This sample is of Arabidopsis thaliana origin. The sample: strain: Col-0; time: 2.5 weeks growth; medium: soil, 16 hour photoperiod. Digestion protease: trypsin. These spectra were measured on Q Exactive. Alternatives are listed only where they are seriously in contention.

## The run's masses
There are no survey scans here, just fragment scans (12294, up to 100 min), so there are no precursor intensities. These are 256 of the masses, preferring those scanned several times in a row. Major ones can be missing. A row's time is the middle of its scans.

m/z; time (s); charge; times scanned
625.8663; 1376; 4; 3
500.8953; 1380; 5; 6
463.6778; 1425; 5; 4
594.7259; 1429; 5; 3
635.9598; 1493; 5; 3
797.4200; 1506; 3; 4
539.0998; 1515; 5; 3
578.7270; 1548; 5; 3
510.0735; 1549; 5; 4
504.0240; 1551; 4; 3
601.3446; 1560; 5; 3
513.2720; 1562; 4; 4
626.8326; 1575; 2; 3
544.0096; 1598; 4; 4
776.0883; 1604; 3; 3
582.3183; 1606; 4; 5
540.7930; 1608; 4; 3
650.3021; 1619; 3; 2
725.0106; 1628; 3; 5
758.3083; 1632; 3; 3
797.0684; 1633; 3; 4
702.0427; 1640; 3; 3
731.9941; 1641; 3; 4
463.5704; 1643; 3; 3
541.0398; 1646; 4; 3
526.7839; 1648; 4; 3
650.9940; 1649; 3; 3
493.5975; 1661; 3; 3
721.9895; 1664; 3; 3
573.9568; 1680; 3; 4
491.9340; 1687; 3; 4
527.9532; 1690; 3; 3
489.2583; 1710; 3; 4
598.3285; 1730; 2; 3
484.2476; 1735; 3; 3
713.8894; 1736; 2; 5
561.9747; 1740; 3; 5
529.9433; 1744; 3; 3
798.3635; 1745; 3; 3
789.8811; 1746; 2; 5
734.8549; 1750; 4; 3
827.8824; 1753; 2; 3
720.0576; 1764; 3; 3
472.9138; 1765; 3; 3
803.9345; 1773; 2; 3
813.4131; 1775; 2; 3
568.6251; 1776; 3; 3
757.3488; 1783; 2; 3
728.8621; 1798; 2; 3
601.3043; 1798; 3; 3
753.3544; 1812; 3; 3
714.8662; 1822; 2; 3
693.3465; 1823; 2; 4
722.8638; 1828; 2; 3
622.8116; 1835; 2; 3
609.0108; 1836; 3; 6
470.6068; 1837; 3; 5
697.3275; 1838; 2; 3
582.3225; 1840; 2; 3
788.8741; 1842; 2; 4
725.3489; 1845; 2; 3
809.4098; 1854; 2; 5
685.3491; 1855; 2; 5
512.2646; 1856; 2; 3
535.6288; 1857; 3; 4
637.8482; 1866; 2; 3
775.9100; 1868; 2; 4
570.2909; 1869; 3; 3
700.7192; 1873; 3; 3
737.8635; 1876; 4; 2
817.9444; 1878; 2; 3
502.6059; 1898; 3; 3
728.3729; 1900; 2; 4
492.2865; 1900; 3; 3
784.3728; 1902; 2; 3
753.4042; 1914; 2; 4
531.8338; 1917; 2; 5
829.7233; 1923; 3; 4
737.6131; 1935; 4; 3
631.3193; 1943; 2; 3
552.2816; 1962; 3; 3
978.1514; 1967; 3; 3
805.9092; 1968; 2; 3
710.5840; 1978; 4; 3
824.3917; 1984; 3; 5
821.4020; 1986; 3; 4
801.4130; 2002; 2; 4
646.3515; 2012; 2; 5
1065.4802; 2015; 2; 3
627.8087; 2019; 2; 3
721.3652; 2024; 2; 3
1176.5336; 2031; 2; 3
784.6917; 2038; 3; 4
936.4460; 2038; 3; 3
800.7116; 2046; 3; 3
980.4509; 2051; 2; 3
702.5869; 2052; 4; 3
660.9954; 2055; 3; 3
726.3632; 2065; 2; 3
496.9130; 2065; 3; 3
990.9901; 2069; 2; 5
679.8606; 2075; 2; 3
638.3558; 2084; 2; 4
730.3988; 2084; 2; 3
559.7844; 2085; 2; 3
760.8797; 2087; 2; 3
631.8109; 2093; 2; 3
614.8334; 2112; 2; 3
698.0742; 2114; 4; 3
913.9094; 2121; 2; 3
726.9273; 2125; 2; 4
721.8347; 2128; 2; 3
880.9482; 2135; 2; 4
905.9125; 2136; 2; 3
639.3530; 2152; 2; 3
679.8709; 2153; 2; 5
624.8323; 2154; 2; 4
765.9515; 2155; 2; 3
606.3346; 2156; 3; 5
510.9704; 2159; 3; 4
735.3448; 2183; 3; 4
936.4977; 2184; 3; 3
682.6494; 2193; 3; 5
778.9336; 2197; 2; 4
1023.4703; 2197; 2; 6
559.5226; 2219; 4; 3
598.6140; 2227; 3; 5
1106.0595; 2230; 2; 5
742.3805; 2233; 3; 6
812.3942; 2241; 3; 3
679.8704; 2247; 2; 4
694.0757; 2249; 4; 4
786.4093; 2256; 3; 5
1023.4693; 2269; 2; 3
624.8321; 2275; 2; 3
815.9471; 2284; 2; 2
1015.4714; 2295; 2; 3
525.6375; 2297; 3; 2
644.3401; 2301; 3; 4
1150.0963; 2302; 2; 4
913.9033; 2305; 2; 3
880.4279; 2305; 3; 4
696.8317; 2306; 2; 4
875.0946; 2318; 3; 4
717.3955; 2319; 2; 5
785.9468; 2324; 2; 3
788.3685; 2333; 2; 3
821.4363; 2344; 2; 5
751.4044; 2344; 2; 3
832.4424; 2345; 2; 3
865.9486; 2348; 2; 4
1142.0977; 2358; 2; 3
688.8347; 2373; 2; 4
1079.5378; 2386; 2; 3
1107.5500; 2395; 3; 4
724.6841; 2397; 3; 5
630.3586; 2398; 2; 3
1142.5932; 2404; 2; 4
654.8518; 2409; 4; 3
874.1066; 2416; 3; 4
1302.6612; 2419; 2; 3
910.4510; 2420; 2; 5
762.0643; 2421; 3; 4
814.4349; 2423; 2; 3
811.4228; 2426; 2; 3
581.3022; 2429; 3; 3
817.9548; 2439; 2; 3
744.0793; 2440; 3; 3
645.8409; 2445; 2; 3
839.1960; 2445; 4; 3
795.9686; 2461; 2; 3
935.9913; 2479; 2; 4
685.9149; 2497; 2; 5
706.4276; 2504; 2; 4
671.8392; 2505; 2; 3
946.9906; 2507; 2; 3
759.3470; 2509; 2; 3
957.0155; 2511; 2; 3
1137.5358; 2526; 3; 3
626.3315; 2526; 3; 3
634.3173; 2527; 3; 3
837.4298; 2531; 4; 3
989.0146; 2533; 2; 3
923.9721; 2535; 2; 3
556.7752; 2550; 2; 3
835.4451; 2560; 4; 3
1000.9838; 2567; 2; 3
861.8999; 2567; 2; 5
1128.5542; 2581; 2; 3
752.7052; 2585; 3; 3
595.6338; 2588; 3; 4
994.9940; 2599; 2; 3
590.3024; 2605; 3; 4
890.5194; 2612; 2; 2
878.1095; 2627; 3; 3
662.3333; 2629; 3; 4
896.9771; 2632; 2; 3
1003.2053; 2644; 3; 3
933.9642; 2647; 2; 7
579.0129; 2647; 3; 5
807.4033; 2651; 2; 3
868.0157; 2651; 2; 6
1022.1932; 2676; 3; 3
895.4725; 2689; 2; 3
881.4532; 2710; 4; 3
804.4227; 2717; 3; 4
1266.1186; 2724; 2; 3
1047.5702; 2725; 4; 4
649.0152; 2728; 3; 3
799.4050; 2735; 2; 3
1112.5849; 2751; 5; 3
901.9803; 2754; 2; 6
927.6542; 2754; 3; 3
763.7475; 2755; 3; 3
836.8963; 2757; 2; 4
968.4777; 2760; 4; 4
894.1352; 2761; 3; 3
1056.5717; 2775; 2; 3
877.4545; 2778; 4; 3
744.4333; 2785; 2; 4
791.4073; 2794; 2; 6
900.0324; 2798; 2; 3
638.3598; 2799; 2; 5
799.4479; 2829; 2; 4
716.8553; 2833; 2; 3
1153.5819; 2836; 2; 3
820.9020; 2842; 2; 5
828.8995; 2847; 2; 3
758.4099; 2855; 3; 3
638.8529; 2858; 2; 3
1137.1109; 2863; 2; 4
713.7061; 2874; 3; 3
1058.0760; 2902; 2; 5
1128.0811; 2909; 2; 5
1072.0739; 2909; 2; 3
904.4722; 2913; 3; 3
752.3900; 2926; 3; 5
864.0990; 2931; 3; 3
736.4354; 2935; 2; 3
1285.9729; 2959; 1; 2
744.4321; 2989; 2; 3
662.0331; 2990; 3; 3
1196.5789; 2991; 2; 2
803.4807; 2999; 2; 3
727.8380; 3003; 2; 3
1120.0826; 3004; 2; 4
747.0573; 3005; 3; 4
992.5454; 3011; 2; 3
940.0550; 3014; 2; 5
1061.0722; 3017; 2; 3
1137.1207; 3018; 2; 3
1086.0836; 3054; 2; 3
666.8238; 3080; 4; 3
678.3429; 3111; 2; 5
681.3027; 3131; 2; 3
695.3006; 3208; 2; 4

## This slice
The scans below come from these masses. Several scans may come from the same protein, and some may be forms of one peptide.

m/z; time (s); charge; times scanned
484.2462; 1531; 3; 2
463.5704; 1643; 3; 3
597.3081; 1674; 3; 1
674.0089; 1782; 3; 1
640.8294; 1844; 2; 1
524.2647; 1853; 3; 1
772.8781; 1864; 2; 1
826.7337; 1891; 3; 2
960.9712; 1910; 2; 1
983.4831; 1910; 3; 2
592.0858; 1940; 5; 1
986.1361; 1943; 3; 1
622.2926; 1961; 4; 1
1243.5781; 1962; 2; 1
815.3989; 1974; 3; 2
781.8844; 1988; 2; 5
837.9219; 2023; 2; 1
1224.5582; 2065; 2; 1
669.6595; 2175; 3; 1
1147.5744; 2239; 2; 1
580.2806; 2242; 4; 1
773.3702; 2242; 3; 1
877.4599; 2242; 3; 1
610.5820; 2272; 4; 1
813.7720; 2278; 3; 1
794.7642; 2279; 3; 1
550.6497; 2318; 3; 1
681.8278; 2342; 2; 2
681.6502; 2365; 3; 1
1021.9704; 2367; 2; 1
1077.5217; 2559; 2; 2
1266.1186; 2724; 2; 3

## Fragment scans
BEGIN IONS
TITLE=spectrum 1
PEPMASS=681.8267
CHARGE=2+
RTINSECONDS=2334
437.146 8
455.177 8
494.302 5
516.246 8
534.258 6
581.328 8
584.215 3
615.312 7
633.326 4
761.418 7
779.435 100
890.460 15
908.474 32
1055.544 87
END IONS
Best match: FC(cam)FEPTSFTVK
Probability correct: 99%
Protein: Oxygen-evolving enhancer protein 1-1, chloroplastic (PSBO1, P23321) (or a close relative)
Labelled peaks: 779.435 -> y7, 1055.544 -> y9, 908.474 -> y8, 890.460 -> y8-H2O, 581.328 -> y5, 455.177 -> b3, 761.418 -> y7-H2O, 534.258 -> int(PTSFT), 494.302 -> y4, 633.326 -> int(PTSFTV), 584.215 -> b4

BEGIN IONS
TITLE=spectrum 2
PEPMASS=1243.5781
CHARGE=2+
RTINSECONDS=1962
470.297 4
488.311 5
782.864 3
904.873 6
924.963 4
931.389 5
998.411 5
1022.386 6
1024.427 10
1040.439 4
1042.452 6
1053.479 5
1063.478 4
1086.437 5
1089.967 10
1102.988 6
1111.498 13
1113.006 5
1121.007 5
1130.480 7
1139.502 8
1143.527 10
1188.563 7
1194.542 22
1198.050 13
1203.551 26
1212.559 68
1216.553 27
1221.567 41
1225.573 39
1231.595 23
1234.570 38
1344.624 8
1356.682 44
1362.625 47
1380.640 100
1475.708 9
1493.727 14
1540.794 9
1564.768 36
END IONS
Best match: GGSTGYDNAVALPAGGRGDEEELVK, carrying an aluminium ion in place of three protons (+23.958 Da) at an undetermined site
Probability correct: 40%
Next best: anything else (60%)
Protein: Oxygen-evolving enhancer protein 1-1, chloroplastic (PSBO1, P23321), if the peptide is right
Labelled peaks: 1380.640 -> y13, 1212.559 -> y11, 1362.625 -> y13-H2O, 1234.570 -> p-H2O(2+), 1564.768 -> y15, 1194.542 -> y11-H2O, 1493.727 -> y14, 1475.708 -> y14-H2O, 488.311 -> y4, 1121.007 -> b23(2+), 470.297 -> y4-H2O, 924.963 -> y18(2+)

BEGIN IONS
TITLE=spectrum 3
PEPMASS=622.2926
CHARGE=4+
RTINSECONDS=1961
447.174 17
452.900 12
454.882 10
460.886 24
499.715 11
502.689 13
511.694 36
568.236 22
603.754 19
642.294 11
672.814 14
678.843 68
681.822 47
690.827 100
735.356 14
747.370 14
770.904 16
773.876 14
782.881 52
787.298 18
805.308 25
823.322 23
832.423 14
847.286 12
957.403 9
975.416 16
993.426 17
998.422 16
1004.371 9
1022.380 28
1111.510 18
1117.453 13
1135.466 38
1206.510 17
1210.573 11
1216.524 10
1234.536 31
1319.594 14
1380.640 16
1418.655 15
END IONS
Best match: GGSTGYDNAVALPAGGRGDEEELVK + an aluminium ion in place of three protons (+23.958 Da) (site open)
Probability correct: 40%
Next best: anything else (60%)
Protein: Oxygen-evolving enhancer protein 1-1, chloroplastic (PSBO1, P23321), if the peptide is right
Labelled peaks: 690.827 -> y13(2+), 782.881 -> y15(2+), 681.822 -> y13-H2O(2+), 805.308 -> b9-H2O, 460.886 -> y13(3+), 823.322 -> b9, 993.426 -> b11, 975.416 -> b11-H2O, 1380.640 -> y13, 773.876 -> y15-H2O(2+), 747.370 -> y14(2+), 832.423 -> y16(2+), 642.294 -> y12(2+)

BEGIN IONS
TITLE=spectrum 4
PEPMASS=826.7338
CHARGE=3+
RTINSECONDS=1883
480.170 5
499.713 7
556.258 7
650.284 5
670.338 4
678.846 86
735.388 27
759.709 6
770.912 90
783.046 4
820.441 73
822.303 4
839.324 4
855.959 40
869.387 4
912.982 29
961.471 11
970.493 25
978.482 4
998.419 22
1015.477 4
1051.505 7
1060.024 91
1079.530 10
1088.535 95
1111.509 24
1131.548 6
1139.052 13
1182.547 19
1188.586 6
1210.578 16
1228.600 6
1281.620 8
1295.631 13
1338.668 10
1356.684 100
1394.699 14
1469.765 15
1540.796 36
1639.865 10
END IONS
Best match: no peptide assigned

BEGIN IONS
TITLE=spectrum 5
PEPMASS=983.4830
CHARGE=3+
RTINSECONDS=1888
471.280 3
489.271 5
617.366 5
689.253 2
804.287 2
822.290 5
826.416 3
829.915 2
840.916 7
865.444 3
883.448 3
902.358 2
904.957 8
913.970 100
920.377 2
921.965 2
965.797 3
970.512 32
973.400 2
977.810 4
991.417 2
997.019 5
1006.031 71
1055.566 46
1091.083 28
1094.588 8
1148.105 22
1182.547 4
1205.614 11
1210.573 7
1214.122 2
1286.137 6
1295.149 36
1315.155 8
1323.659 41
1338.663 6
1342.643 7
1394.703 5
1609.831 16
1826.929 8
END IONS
Best match: not identified

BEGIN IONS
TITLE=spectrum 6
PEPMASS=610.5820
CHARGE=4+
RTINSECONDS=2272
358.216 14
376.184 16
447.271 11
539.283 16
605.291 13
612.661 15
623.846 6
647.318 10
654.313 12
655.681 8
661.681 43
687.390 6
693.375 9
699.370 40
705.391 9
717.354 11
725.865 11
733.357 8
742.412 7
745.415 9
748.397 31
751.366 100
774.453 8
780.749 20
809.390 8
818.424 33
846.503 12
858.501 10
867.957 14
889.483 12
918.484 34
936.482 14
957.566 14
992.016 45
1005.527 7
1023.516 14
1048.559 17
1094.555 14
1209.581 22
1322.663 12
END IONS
Best match: VPFLFTVK(cam)QLDASGKPDSFTGK
Probability correct: 90%
Protein: Oxygen-evolving enhancer protein 1-1, chloroplastic (PSBO1, P23321)
Labelled peaks: 751.366 -> y7, 992.016 -> y18(2+), 661.681 -> y18(3+), 699.370 -> y19(3+), 918.484 -> y17(2+), 818.424 -> y15(2+), 748.397 -> y20(3+), 1209.581 -> y12, 780.749 -> y21(3+), 1048.559 -> y19(2+), 539.283 -> y5, 376.184 -> y7(2+), 612.661 -> y17(3+), 1023.516 -> y10, 358.216 -> int(PFL), 867.957 -> y16(2+), 1094.555 -> y11, 936.482 -> y9, 605.291 -> y12(2+), 1322.663 -> y13, 654.313 -> y6, 717.354 -> y14-NH3(2+), 725.865 -> y14(2+), 733.357 -> y7-H2O, 687.390 -> b6-H2O

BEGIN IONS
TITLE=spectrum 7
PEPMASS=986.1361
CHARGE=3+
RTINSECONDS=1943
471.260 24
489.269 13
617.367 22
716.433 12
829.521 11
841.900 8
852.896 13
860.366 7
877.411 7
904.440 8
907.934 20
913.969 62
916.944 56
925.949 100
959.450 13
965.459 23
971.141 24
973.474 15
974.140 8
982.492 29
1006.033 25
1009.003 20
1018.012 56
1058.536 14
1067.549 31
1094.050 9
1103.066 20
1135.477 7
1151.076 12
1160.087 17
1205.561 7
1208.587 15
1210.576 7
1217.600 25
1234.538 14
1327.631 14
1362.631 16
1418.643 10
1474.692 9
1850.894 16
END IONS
Best match: GGSTGYDNAVALPAGGRGDEEELVKENVK + an aluminium ion in place of three protons (+23.958 Da) (site open)
Probability correct: 90%
Protein: Oxygen-evolving enhancer protein 1-1, chloroplastic (PSBO1, P23321)
Labelled peaks: 925.949 -> y17(2+), 1018.012 -> y19(2+), 916.944 -> y17-H2O(2+), 1067.549 -> y20(2+), 982.492 -> y18(2+), 1217.600 -> y23(2+), 471.260 -> y4-H2O, 617.367 -> y5, 1009.003 -> y19-H2O(2+), 1103.066 -> y21(2+), 1160.087 -> y22(2+), 1850.894 -> y17, 1208.587 -> y23-H2O(2+), 973.474 -> y18-H2O(2+), 1058.536 -> y20-H2O(2+), 1327.631 -> y25(2+), 489.269 -> y4, 1151.076 -> y22-H2O(2+), 716.433 -> y6, 829.521 -> y7, 1094.050 -> y21-H2O(2+), 841.900 -> y15(2+)

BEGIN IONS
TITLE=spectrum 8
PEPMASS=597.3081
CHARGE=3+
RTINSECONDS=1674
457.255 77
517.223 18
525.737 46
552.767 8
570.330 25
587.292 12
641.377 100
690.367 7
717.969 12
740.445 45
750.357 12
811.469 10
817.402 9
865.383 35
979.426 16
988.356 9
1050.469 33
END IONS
Best match: GR(me)GGSTGYDNAVALPAGGR
Probability correct: 35%
Next best: anything else (65%)
Protein: Oxygen-evolving enhancer protein 1-1, chloroplastic (PSBO1, P23321) (or a close relative), if the peptide is right
Labelled peaks: 641.377 -> y7, 457.255 -> y5, 525.737 -> b11(2+), 740.445 -> y8, 865.383 -> b9, 1050.469 -> b11, 517.223 -> b11-NH3(2+), 979.426 -> b10, 587.292 -> b7, 750.357 -> b8

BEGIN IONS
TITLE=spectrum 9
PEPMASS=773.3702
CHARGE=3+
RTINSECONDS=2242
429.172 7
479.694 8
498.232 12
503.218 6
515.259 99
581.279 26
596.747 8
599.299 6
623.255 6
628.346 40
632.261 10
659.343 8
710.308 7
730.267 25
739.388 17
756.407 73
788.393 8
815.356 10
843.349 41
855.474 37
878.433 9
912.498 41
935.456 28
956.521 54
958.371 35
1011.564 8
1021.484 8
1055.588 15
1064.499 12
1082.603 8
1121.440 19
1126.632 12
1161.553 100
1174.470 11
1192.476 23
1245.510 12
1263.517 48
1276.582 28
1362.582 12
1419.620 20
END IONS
Best match: FKEEDGIDYAAVTVQLPGGER with an aluminium ion in place of three protons (+23.958 Da) (unlocalised)
Probability correct: 90%
Protein: Oxygen-evolving enhancer protein 1-1, chloroplastic (PSBO1, P23321) (or a close relative)
Labelled peaks: 515.259 -> y5, 756.407 -> y7, 956.521 -> y9, 1263.517 -> b11, 843.349 -> b7, 628.346 -> y6, 855.474 -> y8, 958.371 -> b8, 730.267 -> b6, 1192.476 -> b10, 1121.440 -> b9, 1055.588 -> y10, 498.232 -> y5-NH3, 1245.510 -> b11-H2O, 1362.582 -> b12, 1126.632 -> y11, 1174.470 -> b10-H2O, 632.261 -> b11(2+), 815.356 -> a7, 479.694 -> b8(2+), 596.747 -> b10(2+), 429.172 -> b3, 623.255 -> b11-H2O(2+)

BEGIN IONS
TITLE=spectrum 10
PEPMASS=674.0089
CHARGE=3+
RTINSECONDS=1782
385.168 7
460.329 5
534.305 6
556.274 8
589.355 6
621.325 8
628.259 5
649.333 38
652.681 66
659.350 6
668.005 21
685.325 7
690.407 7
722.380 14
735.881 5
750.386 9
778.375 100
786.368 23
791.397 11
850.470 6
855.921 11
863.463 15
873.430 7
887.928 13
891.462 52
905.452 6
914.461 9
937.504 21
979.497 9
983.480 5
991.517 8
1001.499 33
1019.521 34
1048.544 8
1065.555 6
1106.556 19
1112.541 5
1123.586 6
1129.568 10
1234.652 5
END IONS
Best match: RLTYDEIQSKTYM(ox)EVK
Probability correct: 99%
Protein: Oxygen-evolving enhancer protein 1-1, chloroplastic (PSBO1, P23321) (or a close relative)
Labelled peaks: 778.375 -> b6, 652.681 -> p-CH4SO(3+), 891.462 -> b7, 649.333 -> b5, 1019.521 -> b8, 1001.499 -> y8, 786.368 -> y6, 937.504 -> y8-CH4SO, 668.005 -> p-H2O(3+), 1106.556 -> b9, 863.463 -> a7, 722.380 -> y6-CH4SO, 887.928 -> b14(2+), 1129.568 -> y9, 750.386 -> a6, 914.461 -> y7, 621.325 -> y5-CH4SO, 556.274 -> y9-H2O(2+), 685.325 -> y5, 1065.555 -> y9-CH4SO, 850.470 -> y7-CH4SO, 659.350 -> b11-H2O(2+), 534.305 -> b4, 1112.541 -> y9-NH3, 983.480 -> y8-H2O, 1234.652 -> b10

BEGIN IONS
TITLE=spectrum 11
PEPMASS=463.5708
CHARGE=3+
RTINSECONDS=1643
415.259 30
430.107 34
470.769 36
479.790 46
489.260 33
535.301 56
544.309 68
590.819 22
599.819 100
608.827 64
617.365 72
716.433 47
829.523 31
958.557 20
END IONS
Against scan 7, this peptide measures about 1567.70 Da lighter. Shared peaks include that scan's y4, y5, y6 and y7.
Best match: GDEEELVKENVK
Probability correct: 99%
Protein: Oxygen-evolving enhancer protein 1-1, chloroplastic (PSBO1, P23321)
Labelled peaks: 599.819 -> y10-H2O(2+), 617.365 -> y5, 544.309 -> y9(2+), 608.827 -> y10(2+), 535.301 -> y9-H2O(2+), 716.433 -> y6, 479.790 -> y8(2+), 470.769 -> y8-H2O(2+), 489.260 -> y4, 829.523 -> y7, 415.259 -> y7(2+), 958.557 -> y8

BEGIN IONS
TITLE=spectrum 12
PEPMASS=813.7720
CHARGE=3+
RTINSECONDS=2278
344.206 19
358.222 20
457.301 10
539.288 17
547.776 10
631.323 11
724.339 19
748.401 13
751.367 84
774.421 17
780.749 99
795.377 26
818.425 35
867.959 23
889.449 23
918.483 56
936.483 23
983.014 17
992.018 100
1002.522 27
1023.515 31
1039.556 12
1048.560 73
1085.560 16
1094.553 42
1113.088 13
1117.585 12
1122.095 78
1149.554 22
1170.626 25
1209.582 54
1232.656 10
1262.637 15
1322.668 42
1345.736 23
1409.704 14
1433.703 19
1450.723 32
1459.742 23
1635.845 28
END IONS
The same neutral mass as scan 6, in a different charge state and at about the same time. The peaks in common include scan 6's y13, y15(2+), y16(2+), y17(2+), y18(2+), y19(2+), y20(3+) and y21(3+).
Best match: VPFLFTVK(cam)QLDASGKPDSFTGK
Probability correct: 90%
Protein: Oxygen-evolving enhancer protein 1-1, chloroplastic (PSBO1, P23321)
Labelled peaks: 992.018 -> y18(2+), 780.749 -> y21(3+), 751.367 -> y7, 1122.095 -> y20(2+), 1048.560 -> y19(2+), 918.483 -> y17(2+), 1209.582 -> y12, 1094.553 -> y11, 1322.668 -> y13, 818.425 -> y15(2+), 1450.723 -> y14, 1023.515 -> y10, 1635.845 -> y15, 1170.626 -> y21(2+), 936.483 -> y9, 867.959 -> y16(2+), 1433.703 -> y14-NH3, 983.014 -> y18-H2O(2+), 539.288 -> y5, 1113.088 -> y20-H2O(2+), 748.401 -> y20(3+), 1039.556 -> y19-H2O(2+), 547.776 -> y11(2+)

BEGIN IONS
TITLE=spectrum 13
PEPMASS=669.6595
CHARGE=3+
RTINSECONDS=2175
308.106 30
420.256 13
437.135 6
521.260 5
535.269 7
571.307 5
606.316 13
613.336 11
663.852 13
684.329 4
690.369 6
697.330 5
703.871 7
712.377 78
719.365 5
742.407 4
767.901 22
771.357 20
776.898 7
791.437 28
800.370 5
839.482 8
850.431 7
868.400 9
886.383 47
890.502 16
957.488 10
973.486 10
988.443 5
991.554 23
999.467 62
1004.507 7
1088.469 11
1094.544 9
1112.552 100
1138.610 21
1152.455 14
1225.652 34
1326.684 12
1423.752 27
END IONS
Against scan 1, this peptide measures about 644.32 Da heavier. Shifted by that mass: that scan's y4 to 1138.610 (y10 here), y5 to 1225.652 (y11 here), y7 to 1423.752 (y13 here).
Best match: FC(cam)FEPTSFTVK(cam)ADSVSK
Probability correct: 90%
Protein: Oxygen-evolving enhancer protein 1-1, chloroplastic (PSBO1, P23321) (or a close relative)
Labelled peaks: 712.377 -> y13(2+), 1225.652 -> y11, 308.106 -> b2, 791.437 -> y7, 1423.752 -> y13, 991.554 -> y9, 767.901 -> y14-H2O(2+), 1138.610 -> y10, 890.502 -> y8, 663.852 -> y12(2+), 606.316 -> y6, 1326.684 -> y12, 613.336 -> y11(2+), 535.269 -> y5, 703.871 -> y13-NH3(2+), 850.431 -> y15(2+), 776.898 -> y14(2+)

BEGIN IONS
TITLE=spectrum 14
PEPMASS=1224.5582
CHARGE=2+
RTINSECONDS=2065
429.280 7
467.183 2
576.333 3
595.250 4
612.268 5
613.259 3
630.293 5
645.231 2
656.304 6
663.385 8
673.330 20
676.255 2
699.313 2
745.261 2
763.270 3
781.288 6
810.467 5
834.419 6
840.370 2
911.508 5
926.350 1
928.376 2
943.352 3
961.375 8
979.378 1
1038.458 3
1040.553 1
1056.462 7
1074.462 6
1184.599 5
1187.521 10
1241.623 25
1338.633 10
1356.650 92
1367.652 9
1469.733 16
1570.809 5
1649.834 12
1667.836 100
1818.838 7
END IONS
Best match: GTGTANQC(triox)PTIDGGSETFSFKPGK
Probability correct: 90%
Protein: Oxygen-evolving enhancer protein 1-1, chloroplastic (PSBO1, P23321)
Labelled peaks: 1667.836 -> y16, 1356.650 -> y13, 1241.623 -> y12, 1469.733 -> y14, 1649.834 -> y16-H2O, 1338.633 -> y13-H2O, 1187.521 -> y23-NH3(2+), 961.375 -> b10-H2O, 663.385 -> y6, 429.280 -> y4, 1818.838 -> y17, 1074.462 -> b21(2+), 834.419 -> y16(2+), 781.288 -> b8, 911.508 -> y8, 630.293 -> b7, 612.268 -> b7-H2O, 1184.599 -> y11, 810.467 -> y7, 763.270 -> b8-H2O, 613.259 -> b7-NH3, 979.378 -> b10, 1040.553 -> y9

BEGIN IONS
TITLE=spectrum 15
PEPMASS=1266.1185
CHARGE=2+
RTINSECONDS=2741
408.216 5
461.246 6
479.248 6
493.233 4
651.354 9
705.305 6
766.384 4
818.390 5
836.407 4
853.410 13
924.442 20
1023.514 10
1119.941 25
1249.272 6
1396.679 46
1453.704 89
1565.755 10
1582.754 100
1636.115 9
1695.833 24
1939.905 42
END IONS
Best match: LTYTLDEIEGPFEVASDGSVNFK
Probability correct: 99%
Protein: Oxygen-evolving enhancer protein 1-1, chloroplastic (PSBO1, P23321)
Labelled peaks: 1582.754 -> y15, 1453.704 -> y14, 1396.679 -> y13, 1939.905 -> y18, 1695.833 -> y16, 924.442 -> y9, 853.410 -> y8, 1023.514 -> y10, 651.354 -> y6, 461.246 -> b4-H2O, 479.248 -> b4, 818.390 -> b7-H2O, 836.407 -> b7, 766.384 -> y7, 493.233 -> int(YTLD)

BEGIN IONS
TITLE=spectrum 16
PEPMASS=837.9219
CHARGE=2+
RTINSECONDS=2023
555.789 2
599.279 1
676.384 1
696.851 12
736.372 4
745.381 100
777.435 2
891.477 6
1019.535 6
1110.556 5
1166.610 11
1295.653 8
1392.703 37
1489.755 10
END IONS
Best match: NAPPEFQNTK(fo)LMTR
Probability correct: 70%
Next best: NAPPEFQNTKLMT(fo)R (20%); anything else (10%)
Localization is not certain.
Protein: Oxygen-evolving enhancer protein 1-1, chloroplastic (PSBO1, P23321)
Labelled peaks (top candidate): 745.381 -> y12(2+), 1392.703 -> y11, 696.851 -> y11(2+), 1166.610 -> y9, 1489.755 -> y12, 1295.653 -> y10, 1019.535 -> y8, 891.477 -> y7, 736.372 -> y12-H2O(2+), 777.435 -> y6, 676.384 -> y5

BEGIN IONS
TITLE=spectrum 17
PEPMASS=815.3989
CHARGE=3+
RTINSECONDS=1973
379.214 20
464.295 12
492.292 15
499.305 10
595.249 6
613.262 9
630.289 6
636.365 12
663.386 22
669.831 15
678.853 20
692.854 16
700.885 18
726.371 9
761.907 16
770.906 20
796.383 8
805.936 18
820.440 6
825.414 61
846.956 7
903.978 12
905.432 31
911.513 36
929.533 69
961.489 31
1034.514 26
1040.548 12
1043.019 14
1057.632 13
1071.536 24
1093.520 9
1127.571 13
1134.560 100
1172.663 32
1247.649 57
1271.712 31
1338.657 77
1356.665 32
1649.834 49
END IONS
Best match: none found

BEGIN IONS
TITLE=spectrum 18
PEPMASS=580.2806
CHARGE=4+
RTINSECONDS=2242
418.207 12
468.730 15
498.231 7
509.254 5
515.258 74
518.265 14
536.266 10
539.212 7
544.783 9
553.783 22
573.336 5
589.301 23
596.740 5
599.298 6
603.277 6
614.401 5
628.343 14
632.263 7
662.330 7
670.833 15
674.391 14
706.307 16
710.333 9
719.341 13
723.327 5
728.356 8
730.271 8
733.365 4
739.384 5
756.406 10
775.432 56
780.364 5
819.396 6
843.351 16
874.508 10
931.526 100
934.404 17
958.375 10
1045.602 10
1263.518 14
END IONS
Best match: FKEEDGIDYAAVTVQLPGGER, carrying an aluminium ion in place of three protons (+23.958 Da) at an undetermined site
Probability correct: 40%
Next best: anything else (60%)
Protein: Oxygen-evolving enhancer protein 1-1, chloroplastic (PSBO1, P23321) (or a close relative), if the peptide is right
Labelled peaks: 515.258 -> y5, 706.307 -> b6, 1263.518 -> b11, 628.343 -> y6, 418.207 -> y4, 756.406 -> y7, 958.375 -> b8, 498.231 -> y5-NH3, 632.263 -> b11(2+), 819.396 -> b7, 596.740 -> b10(2+), 739.384 -> y7-NH3

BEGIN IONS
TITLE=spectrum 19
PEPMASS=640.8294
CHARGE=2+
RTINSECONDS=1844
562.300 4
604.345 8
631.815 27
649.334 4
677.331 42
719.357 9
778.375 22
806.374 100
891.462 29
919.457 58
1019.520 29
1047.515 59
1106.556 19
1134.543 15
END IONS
Best match: (fo)-RLTYDEIQSK
Probability correct: 50%
Next best: RLT(fo)YDEIQSK (30%); anything else (20%)
Localization is not certain.
Protein: Oxygen-evolving enhancer protein 1-1, chloroplastic (PSBO1, P23321) (or a close relative)
Labelled peaks (top candidate): 806.374 -> b6, 1047.515 -> b8, 919.457 -> b7, 677.331 -> b5, 1019.520 -> a8, 891.462 -> a7, 631.815 -> p-H2O(2+), 778.375 -> a6, 1106.556 -> a9, 1134.543 -> b9, 719.357 -> y6, 562.300 -> b4, 649.334 -> a5

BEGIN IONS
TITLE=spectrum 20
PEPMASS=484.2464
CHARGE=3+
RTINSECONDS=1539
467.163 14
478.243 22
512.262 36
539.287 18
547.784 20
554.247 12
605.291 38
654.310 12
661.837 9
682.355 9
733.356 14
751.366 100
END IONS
Relative to scan 12, the neutral mass is about 988.58 Da lighter. The peaks in common include that scan's y5, y7 and y11(2+).
Best match: QLDASGKPDSFTGK
Probability correct: 99%
Protein: Oxygen-evolving enhancer protein 1-1, chloroplastic (PSBO1, P23321)
Labelled peaks: 751.366 -> y7, 605.291 -> y12(2+), 512.262 -> y10(2+), 478.243 -> p-H2O(3+), 547.784 -> y11(2+), 539.287 -> y5, 733.356 -> y7-H2O, 654.310 -> y6, 682.355 -> b7-H2O, 661.837 -> y13(2+)

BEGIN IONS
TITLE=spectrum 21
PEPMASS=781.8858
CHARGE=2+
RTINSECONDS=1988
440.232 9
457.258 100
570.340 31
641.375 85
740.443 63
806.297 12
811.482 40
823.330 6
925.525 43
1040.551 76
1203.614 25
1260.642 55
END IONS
Best match: GGSTGYDNAVALPAGGR
Probability correct: 99%
Protein: Oxygen-evolving enhancer protein 1-1, chloroplastic (PSBO1, P23321) (or a close relative)
Labelled peaks: 457.258 -> y5, 641.375 -> y7, 1040.551 -> y11, 740.443 -> y8, 1260.642 -> y13, 925.525 -> y10, 811.482 -> y9, 570.340 -> y6, 1203.614 -> y12, 806.297 -> b9-NH3, 440.232 -> y5-NH3, 823.330 -> b9

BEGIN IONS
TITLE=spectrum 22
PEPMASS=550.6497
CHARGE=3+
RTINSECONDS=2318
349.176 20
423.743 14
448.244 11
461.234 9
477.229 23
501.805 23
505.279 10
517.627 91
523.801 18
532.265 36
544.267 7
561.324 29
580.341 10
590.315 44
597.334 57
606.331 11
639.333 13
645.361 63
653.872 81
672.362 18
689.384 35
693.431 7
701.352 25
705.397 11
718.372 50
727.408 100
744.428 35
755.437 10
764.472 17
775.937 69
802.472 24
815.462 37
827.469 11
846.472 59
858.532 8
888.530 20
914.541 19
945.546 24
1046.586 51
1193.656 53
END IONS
Relative to scan 12, the neutral mass is about 789.37 Da lighter. Shifted by that mass, divided by the ion's charge: that scan's y15 to 846.472 (y8 here), y15(2+) to 423.743 (y8(2+) here), y17(2+) to 523.801 (y10(2+) here), y18(2+) to 597.334 (y11(2+) here), y19(2+) to 653.872 (y12(2+) here).
Best match: VPFLFTVKQLDASGK
Probability correct: 99%
Protein: Oxygen-evolving enhancer protein 1-1, chloroplastic (PSBO1, P23321)
Labelled peaks: 727.408 -> y13(2+), 517.627 -> y14(3+), 653.872 -> y12(2+), 775.937 -> y14(2+), 645.361 -> y12-NH3(2+), 846.472 -> y8, 597.334 -> y11(2+), 1193.656 -> y11, 1046.586 -> y10, 718.372 -> y7, 590.315 -> y6, 701.352 -> y7-NH3, 945.546 -> y9, 477.229 -> y5, 914.541 -> b8-H2O, 523.801 -> y10(2+), 423.743 -> y8(2+), 606.331 -> int(PFLFT), 705.397 -> b6, 505.279 -> int(PFLF)

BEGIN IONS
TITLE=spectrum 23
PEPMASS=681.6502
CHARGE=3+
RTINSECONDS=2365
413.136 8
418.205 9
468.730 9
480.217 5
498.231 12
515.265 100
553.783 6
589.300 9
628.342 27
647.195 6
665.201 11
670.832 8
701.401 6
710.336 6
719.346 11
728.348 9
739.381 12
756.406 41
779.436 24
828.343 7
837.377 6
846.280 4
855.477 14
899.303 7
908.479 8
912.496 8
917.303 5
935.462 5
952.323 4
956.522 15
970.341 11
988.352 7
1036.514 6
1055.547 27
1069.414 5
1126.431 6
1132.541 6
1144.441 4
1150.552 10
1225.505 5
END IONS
Against scan 9, the neutral mass is about 275.16 Da lighter. Shared peaks include that scan's y5, y6, y7, y8 and y9. Moved by the same mass: that scan's b9 to 846.280 (b7 here), b10 to 917.303 (b8 here), b11 to 988.352 (b9 here).
Best match: EEDGIDYAAVTVQLPGGER + an aluminium ion in place of three protons (+23.958 Da) (site open)
Probability correct: 90%
Protein: Oxygen-evolving enhancer protein 1-1, chloroplastic (PSBO1, P23321) (or a close relative)
Labelled peaks: 515.265 -> y5, 756.406 -> y7, 628.342 -> y6, 956.522 -> y9, 855.477 -> y8, 498.231 -> y5-NH3, 739.381 -> y7-NH3, 970.341 -> b9-H2O, 665.201 -> b6-H2O, 418.205 -> y4, 988.352 -> b9, 899.303 -> b8-H2O, 1069.414 -> b10-H2O, 917.303 -> b8, 846.280 -> b7

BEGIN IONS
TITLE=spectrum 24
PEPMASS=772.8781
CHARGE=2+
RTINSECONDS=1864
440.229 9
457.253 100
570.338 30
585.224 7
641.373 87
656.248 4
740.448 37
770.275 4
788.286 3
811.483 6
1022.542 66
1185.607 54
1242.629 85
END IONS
Compared with scan 21, this peptide measures about 18.02 Da lighter. The peaks in common include that scan's y5, y6, y7, y8 and y9. Moved by the same mass: scan 21's y11 to 1022.542, y12 to 1185.607, y13 to 1242.629.
Best match: GGSTGYD(-h2o)NAVALPAGGR
Probability correct: 90%
Protein: Oxygen-evolving enhancer protein 1-1, chloroplastic (PSBO1, P23321) (or a close relative)
Labelled peaks: 457.253 -> y5, 641.373 -> y7, 1242.629 -> y13, 1022.542 -> y11, 1185.607 -> y12, 740.448 -> y8, 570.338 -> y6, 440.229 -> y5-NH3, 811.483 -> y9, 788.286 -> b9-NH3

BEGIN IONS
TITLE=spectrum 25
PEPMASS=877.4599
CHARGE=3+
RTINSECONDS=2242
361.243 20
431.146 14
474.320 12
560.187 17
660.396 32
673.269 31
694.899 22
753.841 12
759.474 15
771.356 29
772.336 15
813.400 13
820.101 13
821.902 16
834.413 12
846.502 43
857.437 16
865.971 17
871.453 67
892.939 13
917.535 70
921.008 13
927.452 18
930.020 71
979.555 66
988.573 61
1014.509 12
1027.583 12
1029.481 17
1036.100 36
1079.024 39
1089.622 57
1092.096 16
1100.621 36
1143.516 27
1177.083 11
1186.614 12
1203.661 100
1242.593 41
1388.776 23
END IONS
Best match: GDEEELVKENVK(cam)NTAASVGEITLK
Probability correct: 90%
Protein: Oxygen-evolving enhancer protein 1-1, chloroplastic (PSBO1, P23321)
Labelled peaks: 1203.661 -> y12, 930.020 -> y17(2+), 917.535 -> y9, 871.453 -> p-H2O(3+), 979.555 -> y18(2+), 988.573 -> y10, 1089.622 -> y11, 846.502 -> y8, 1242.593 -> b11, 1079.024 -> b20(2+), 1036.100 -> y19(2+), 1100.621 -> y20(2+), 660.396 -> y6, 673.269 -> b6, 1143.516 -> b10, 1388.776 -> y13, 694.899 -> y13(2+), 361.243 -> y3, 927.452 -> b17-H2O(2+), 865.971 -> y16(2+), 560.187 -> b5, 1029.481 -> b9, 821.902 -> b14(2+), 1092.096 -> y20-NH3(2+), 772.336 -> b7, 759.474 -> y7, 431.146 -> b4, 892.939 -> b16(2+), 813.400 -> b14-NH3(2+), 921.008 -> y17-H2O(2+), 1027.583 -> y19-NH3(2+), 1014.509 -> b19(2+), 1177.083 -> b22-H2O(2+)

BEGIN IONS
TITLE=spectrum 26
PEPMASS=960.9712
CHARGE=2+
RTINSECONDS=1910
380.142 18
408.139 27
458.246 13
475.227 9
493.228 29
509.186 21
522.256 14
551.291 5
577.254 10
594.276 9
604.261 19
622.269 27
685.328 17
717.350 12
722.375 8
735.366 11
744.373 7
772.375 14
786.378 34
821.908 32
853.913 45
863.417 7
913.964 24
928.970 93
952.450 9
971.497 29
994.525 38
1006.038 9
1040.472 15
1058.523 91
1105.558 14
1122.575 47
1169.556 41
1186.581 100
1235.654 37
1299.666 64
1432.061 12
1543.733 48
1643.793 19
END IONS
Best match: LTYDEIQSK(cam)TYM(ox)EVK
Probability correct: 90%
Protein: Oxygen-evolving enhancer protein 1-1, chloroplastic (PSBO1, P23321) (or a close relative)
Labelled peaks: 1186.581 -> y9, 928.970 -> p-CH4SO(2+), 1058.523 -> y8, 1299.666 -> y10, 1543.733 -> y12, 853.913 -> y13(2+), 1169.556 -> y9-NH3, 994.525 -> y8-CH4SO, 786.378 -> y6, 821.908 -> y13-CH4SO(2+), 493.228 -> b4, 971.497 -> y7, 408.139 -> int(YDE), 622.269 -> b5, 509.186 -> int(TYDE), 604.261 -> b5-H2O, 685.328 -> y5, 522.256 -> y4, 772.375 -> y12(2+), 717.350 -> b6-H2O, 735.366 -> b6, 594.276 -> a5, 952.450 -> p-NH3(2+), 475.227 -> b4-H2O, 722.375 -> y6-CH4SO, 863.417 -> b7

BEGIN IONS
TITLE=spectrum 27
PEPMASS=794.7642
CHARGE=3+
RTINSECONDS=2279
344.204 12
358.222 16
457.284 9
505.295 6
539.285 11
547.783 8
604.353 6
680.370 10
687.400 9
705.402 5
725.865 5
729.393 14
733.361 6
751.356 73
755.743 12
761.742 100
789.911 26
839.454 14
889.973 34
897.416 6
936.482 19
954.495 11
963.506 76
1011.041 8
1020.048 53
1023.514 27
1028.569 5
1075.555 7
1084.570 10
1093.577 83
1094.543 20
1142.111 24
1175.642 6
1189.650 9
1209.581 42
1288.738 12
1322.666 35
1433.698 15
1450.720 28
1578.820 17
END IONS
Relative to scan 12, the neutral mass is about 57.02 Da lighter. Recurring here: scan 12's y5, y9, y10, y11, y11(2+), y12, y13 and y14. Moved by the same mass, divided by the ion's charge: scan 12's y15 to 1578.820, y15(2+) to 789.911, y16(2+) to 839.454, y17(2+) to 889.973, y18(2+) to 963.506.
Best match: VPFLFTVKQLDASGKPDSFTGK
Probability correct: 99%
Protein: Oxygen-evolving enhancer protein 1-1, chloroplastic (PSBO1, P23321)
Labelled peaks: 761.742 -> y21(3+), 1093.577 -> y20(2+), 963.506 -> y18(2+), 1020.048 -> y19(2+), 1209.581 -> y12, 1322.666 -> y13, 889.973 -> y17(2+), 1450.720 -> y14, 1023.514 -> y10, 789.911 -> y15(2+), 1142.111 -> y21(2+), 1094.543 -> y11, 936.482 -> y9, 1578.820 -> y15, 1433.698 -> y14-NH3, 729.393 -> y20(3+), 839.454 -> y16(2+), 1288.738 -> b11, 954.495 -> y18-H2O(2+), 539.285 -> y5, 680.370 -> y19(3+), 1084.570 -> y20-H2O(2+), 457.284 -> b4, 547.783 -> y11(2+), 1011.041 -> y19-H2O(2+), 733.361 -> y7-H2O, 604.353 -> b5, 705.402 -> b6, 725.865 -> y14(2+)

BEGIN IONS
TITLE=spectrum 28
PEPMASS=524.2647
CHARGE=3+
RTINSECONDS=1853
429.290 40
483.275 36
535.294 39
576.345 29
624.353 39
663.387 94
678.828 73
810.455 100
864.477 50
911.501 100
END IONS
Against scan 14, the neutral mass is about 877.33 Da lighter. The peaks in common include scan 14's y4, y6, y7 and y8.
Best match: TIDGGSETFSFKPGK
Probability correct: 90%
Protein: Oxygen-evolving enhancer protein 1-1, chloroplastic (PSBO1, P23321)
Labelled peaks: 810.455 -> y7, 911.501 -> y8, 663.387 -> y6, 678.828 -> y13(2+), 429.290 -> y4, 576.345 -> y5

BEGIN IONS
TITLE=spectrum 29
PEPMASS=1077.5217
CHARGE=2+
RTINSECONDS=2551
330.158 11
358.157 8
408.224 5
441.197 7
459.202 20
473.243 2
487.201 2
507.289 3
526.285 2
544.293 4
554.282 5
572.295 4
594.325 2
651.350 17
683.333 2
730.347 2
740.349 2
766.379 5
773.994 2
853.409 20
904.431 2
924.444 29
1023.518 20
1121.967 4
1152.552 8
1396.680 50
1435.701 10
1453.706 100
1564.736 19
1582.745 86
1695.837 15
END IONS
Against scan 15, the neutral mass is about 377.19 Da lighter. Recurring here: that scan's y7, y8, y9, y10, y13, y14, y15 and y16. Moved by the same mass: scan 15's b7 to 459.202 (b4 here).
Best match: TLDEIEGPFEVASDGSVNFK
Probability correct: 99%
Protein: Oxygen-evolving enhancer protein 1-1, chloroplastic (PSBO1, P23321)
Labelled peaks: 1453.706 -> y14, 1582.745 -> y15, 1396.680 -> y13, 924.444 -> y9, 853.409 -> y8, 459.202 -> b4, 1023.518 -> y10, 1564.736 -> y15-H2O, 651.350 -> y6, 1695.837 -> y16, 1435.701 -> y14-H2O, 1152.552 -> y11, 441.197 -> b4-H2O, 408.224 -> y3, 554.282 -> b5-H2O, 766.379 -> y7, 572.295 -> b5, 507.289 -> y4, 683.333 -> b6-H2O, 594.325 -> y5, 904.431 -> y17-NH3(2+), 473.243 -> int(PFEV), 740.349 -> b7-H2O

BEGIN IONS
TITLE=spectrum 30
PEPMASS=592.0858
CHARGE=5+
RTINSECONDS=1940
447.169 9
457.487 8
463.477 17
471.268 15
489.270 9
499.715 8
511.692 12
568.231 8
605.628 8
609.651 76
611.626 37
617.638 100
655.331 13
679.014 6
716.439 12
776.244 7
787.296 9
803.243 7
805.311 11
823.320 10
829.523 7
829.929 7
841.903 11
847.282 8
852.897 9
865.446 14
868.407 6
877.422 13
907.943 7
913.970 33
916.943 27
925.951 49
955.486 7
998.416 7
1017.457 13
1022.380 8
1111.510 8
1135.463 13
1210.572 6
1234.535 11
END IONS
Best match: GGSTGYDNAVALPAGGRGDEEELVKENVK plus an aluminium ion in place of three protons (+23.958 Da), site not determined
Probability correct: 40%
Next best: anything else (60%)
Protein: Oxygen-evolving enhancer protein 1-1, chloroplastic (PSBO1, P23321), if the peptide is right
Labelled peaks: 617.638 -> y17(3+), 925.951 -> y17(2+), 916.943 -> y17-H2O(2+), 471.268 -> y8-NH3(2+), 655.331 -> y18(3+), 877.422 -> y16(2+), 716.439 -> y6, 805.311 -> b9-H2O, 841.903 -> y15(2+), 823.320 -> b9, 489.270 -> y4, 829.523 -> y7, 679.014 -> y19(3+), 868.407 -> y16-H2O(2+)

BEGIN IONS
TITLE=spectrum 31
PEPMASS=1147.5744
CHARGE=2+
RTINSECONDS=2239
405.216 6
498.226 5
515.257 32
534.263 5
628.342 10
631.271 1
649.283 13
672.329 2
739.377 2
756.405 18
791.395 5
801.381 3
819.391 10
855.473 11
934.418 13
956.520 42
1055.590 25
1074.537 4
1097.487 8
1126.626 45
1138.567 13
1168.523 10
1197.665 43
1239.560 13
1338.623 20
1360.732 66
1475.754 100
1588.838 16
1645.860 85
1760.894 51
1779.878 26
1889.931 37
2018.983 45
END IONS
Relative to scan 9, the neutral mass is about 23.95 Da lighter. Recurring here: that scan's y5, y6, y7, y8, y9, y10 and y11. Shifted by that mass: that scan's b3 to 405.216, b7 to 819.391, b8 to 934.418, b9 to 1097.487, b10 to 1168.523.
Best match: FKEEDGIDYAAVTVQLPGGER
Probability correct: 99%
Protein: Oxygen-evolving enhancer protein 1-1, chloroplastic (PSBO1, P23321) (or a close relative)
Labelled peaks: 1475.754 -> y14, 1645.860 -> y16, 1360.732 -> y13, 1760.894 -> y17, 2018.983 -> y19, 1126.626 -> y11, 1197.665 -> y12, 956.520 -> y9, 1889.931 -> y18, 515.257 -> y5, 1779.878 -> b16, 1055.590 -> y10, 1338.623 -> b12, 756.405 -> y7, 1588.838 -> y15, 934.418 -> b8, 1239.560 -> b11, 1138.567 -> p-H2O(2+), 649.283 -> b5, 855.473 -> y8, 628.342 -> y6, 1168.523 -> b10, 819.391 -> b7, 1097.487 -> b9, 405.216 -> b3, 791.395 -> a7, 534.263 -> b4, 801.381 -> b7-H2O, 739.377 -> y7-NH3, 631.271 -> b5-H2O

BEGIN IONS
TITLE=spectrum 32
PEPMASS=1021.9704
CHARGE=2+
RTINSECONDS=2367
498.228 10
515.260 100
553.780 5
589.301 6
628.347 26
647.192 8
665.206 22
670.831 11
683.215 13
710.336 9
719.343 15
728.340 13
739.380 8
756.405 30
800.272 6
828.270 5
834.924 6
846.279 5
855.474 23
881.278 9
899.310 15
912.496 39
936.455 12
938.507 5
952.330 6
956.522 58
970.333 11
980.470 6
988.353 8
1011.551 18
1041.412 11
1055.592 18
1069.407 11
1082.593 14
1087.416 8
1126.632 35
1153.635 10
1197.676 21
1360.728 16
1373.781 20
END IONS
Same neutral mass as scan 23, in a different charge state and at about the same time. Recurring here: that scan's b7, b9, y5, y6, y7, y8 and y9.
Best match: EEDGIDYAAVTVQLPGGER and an aluminium ion in place of three protons (+23.958 Da), position not fixed by the fragments
Probability correct: 90%
Protein: Oxygen-evolving enhancer protein 1-1, chloroplastic (PSBO1, P23321) (or a close relative)
Labelled peaks: 515.260 -> y5, 956.522 -> y9, 1126.632 -> y11, 756.405 -> y7, 628.347 -> y6, 855.474 -> y8, 665.206 -> b6-H2O, 1197.676 -> y12, 1055.592 -> y10, 1360.728 -> y13, 899.310 -> b8-H2O, 683.215 -> b6, 1069.407 -> b10-H2O, 1087.416 -> b10, 739.380 -> y7-NH3, 988.353 -> b9, 828.270 -> b7-H2O, 846.279 -> b7, 938.507 -> y9-H2O

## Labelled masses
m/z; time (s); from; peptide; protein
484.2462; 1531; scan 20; QLDASGKPDSFTGK; PSBO1
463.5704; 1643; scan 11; GDEEELVKENVK; PSBO1
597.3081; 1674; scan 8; GR(me)GGSTGYDNAVALPAGGR (only a guess); PSBO1 (or a close relative), if the peptide is right
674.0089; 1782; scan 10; RLTYDEIQSKTYM(ox)EVK; PSBO1 (or a close relative)
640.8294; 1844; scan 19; (fo)-RLTYDEIQSK (site uncertain); PSBO1 (or a close relative)
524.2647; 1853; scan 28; TIDGGSETFSFKPGK; PSBO1
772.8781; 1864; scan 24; GGSTGYD(-h2o)NAVALPAGGR; PSBO1 (or a close relative)
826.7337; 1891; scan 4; unlabelled; -
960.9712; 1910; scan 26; LTYDEIQSK(cam)TYM(ox)EVK; PSBO1 (or a close relative)
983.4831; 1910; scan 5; unlabelled; -
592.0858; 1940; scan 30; GGSTGYDNAVALPAGGRGDEEELVKENVK + an aluminium ion in place of three protons (+23.958 Da) (site open) (only a guess); PSBO1, if the peptide is right
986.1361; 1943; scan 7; GGSTGYDNAVALPAGGRGDEEELVKENVK with an aluminium ion in place of three protons (+23.958 Da); the site is not settled; PSBO1
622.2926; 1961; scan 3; GGSTGYDNAVALPAGGRGDEEELVK and an aluminium ion in place of three protons (+23.958 Da), position not fixed by the fragments (only a guess); PSBO1, if the peptide is right
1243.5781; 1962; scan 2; GGSTGYDNAVALPAGGRGDEEELVK with an aluminium ion in place of three protons (+23.958 Da) (unlocalised) (only a guess); PSBO1, if the peptide is right
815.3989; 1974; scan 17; unlabelled; -
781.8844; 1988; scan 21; GGSTGYDNAVALPAGGR; PSBO1 (or a close relative)
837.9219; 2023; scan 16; NAPPEFQNTK(fo)LMTR (site uncertain); PSBO1
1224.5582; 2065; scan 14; GTGTANQC(triox)PTIDGGSETFSFKPGK; PSBO1
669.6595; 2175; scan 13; FC(cam)FEPTSFTVK(cam)ADSVSK; PSBO1 (or a close relative)
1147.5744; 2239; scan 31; FKEEDGIDYAAVTVQLPGGER; PSBO1 (or a close relative)
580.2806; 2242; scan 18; FKEEDGIDYAAVTVQLPGGER with an aluminium ion in place of three protons (+23.958 Da) (unlocalised) (only a guess); PSBO1 (or a close relative), if the peptide is right
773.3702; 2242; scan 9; FKEEDGIDYAAVTVQLPGGER, carrying an aluminium ion in place of three protons (+23.958 Da) at an undetermined site; PSBO1 (or a close relative)
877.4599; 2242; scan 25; GDEEELVKENVK(cam)NTAASVGEITLK; PSBO1
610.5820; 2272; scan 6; VPFLFTVK(cam)QLDASGKPDSFTGK; PSBO1
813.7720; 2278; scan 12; VPFLFTVK(cam)QLDASGKPDSFTGK; PSBO1
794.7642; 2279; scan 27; VPFLFTVKQLDASGKPDSFTGK; PSBO1
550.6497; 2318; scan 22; VPFLFTVKQLDASGK; PSBO1
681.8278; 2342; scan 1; FC(cam)FEPTSFTVK; PSBO1 (or a close relative)
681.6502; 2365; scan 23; EEDGIDYAAVTVQLPGGER and an aluminium ion in place of three protons (+23.958 Da), position not fixed by the fragments; PSBO1 (or a close relative)
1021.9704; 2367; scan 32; EEDGIDYAAVTVQLPGGER and an aluminium ion in place of three protons (+23.958 Da), position not fixed by the fragments; PSBO1 (or a close relative)
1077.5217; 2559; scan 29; TLDEIEGPFEVASDGSVNFK; PSBO1
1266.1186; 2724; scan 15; LTYTLDEIEGPFEVASDGSVNFK; PSBO1

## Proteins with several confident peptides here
- Scans 1, 6, 7, 9, 10, 11, 12, 13, 14, 15, 16, 19, 20, 21, 22, 23, 24, 25, 26, 27, 28, 29, 31 and 32: 19 peptides of Oxygen-evolving enhancer protein 1-1, chloroplastic (PSBO1, P23321). These scans cover residues 91-130, 136-230 and 248-288 of its 332 residues. 8 of the peptides could also come from a close relative. Scans 2, 3, 8, 18 and 30 may belong here too.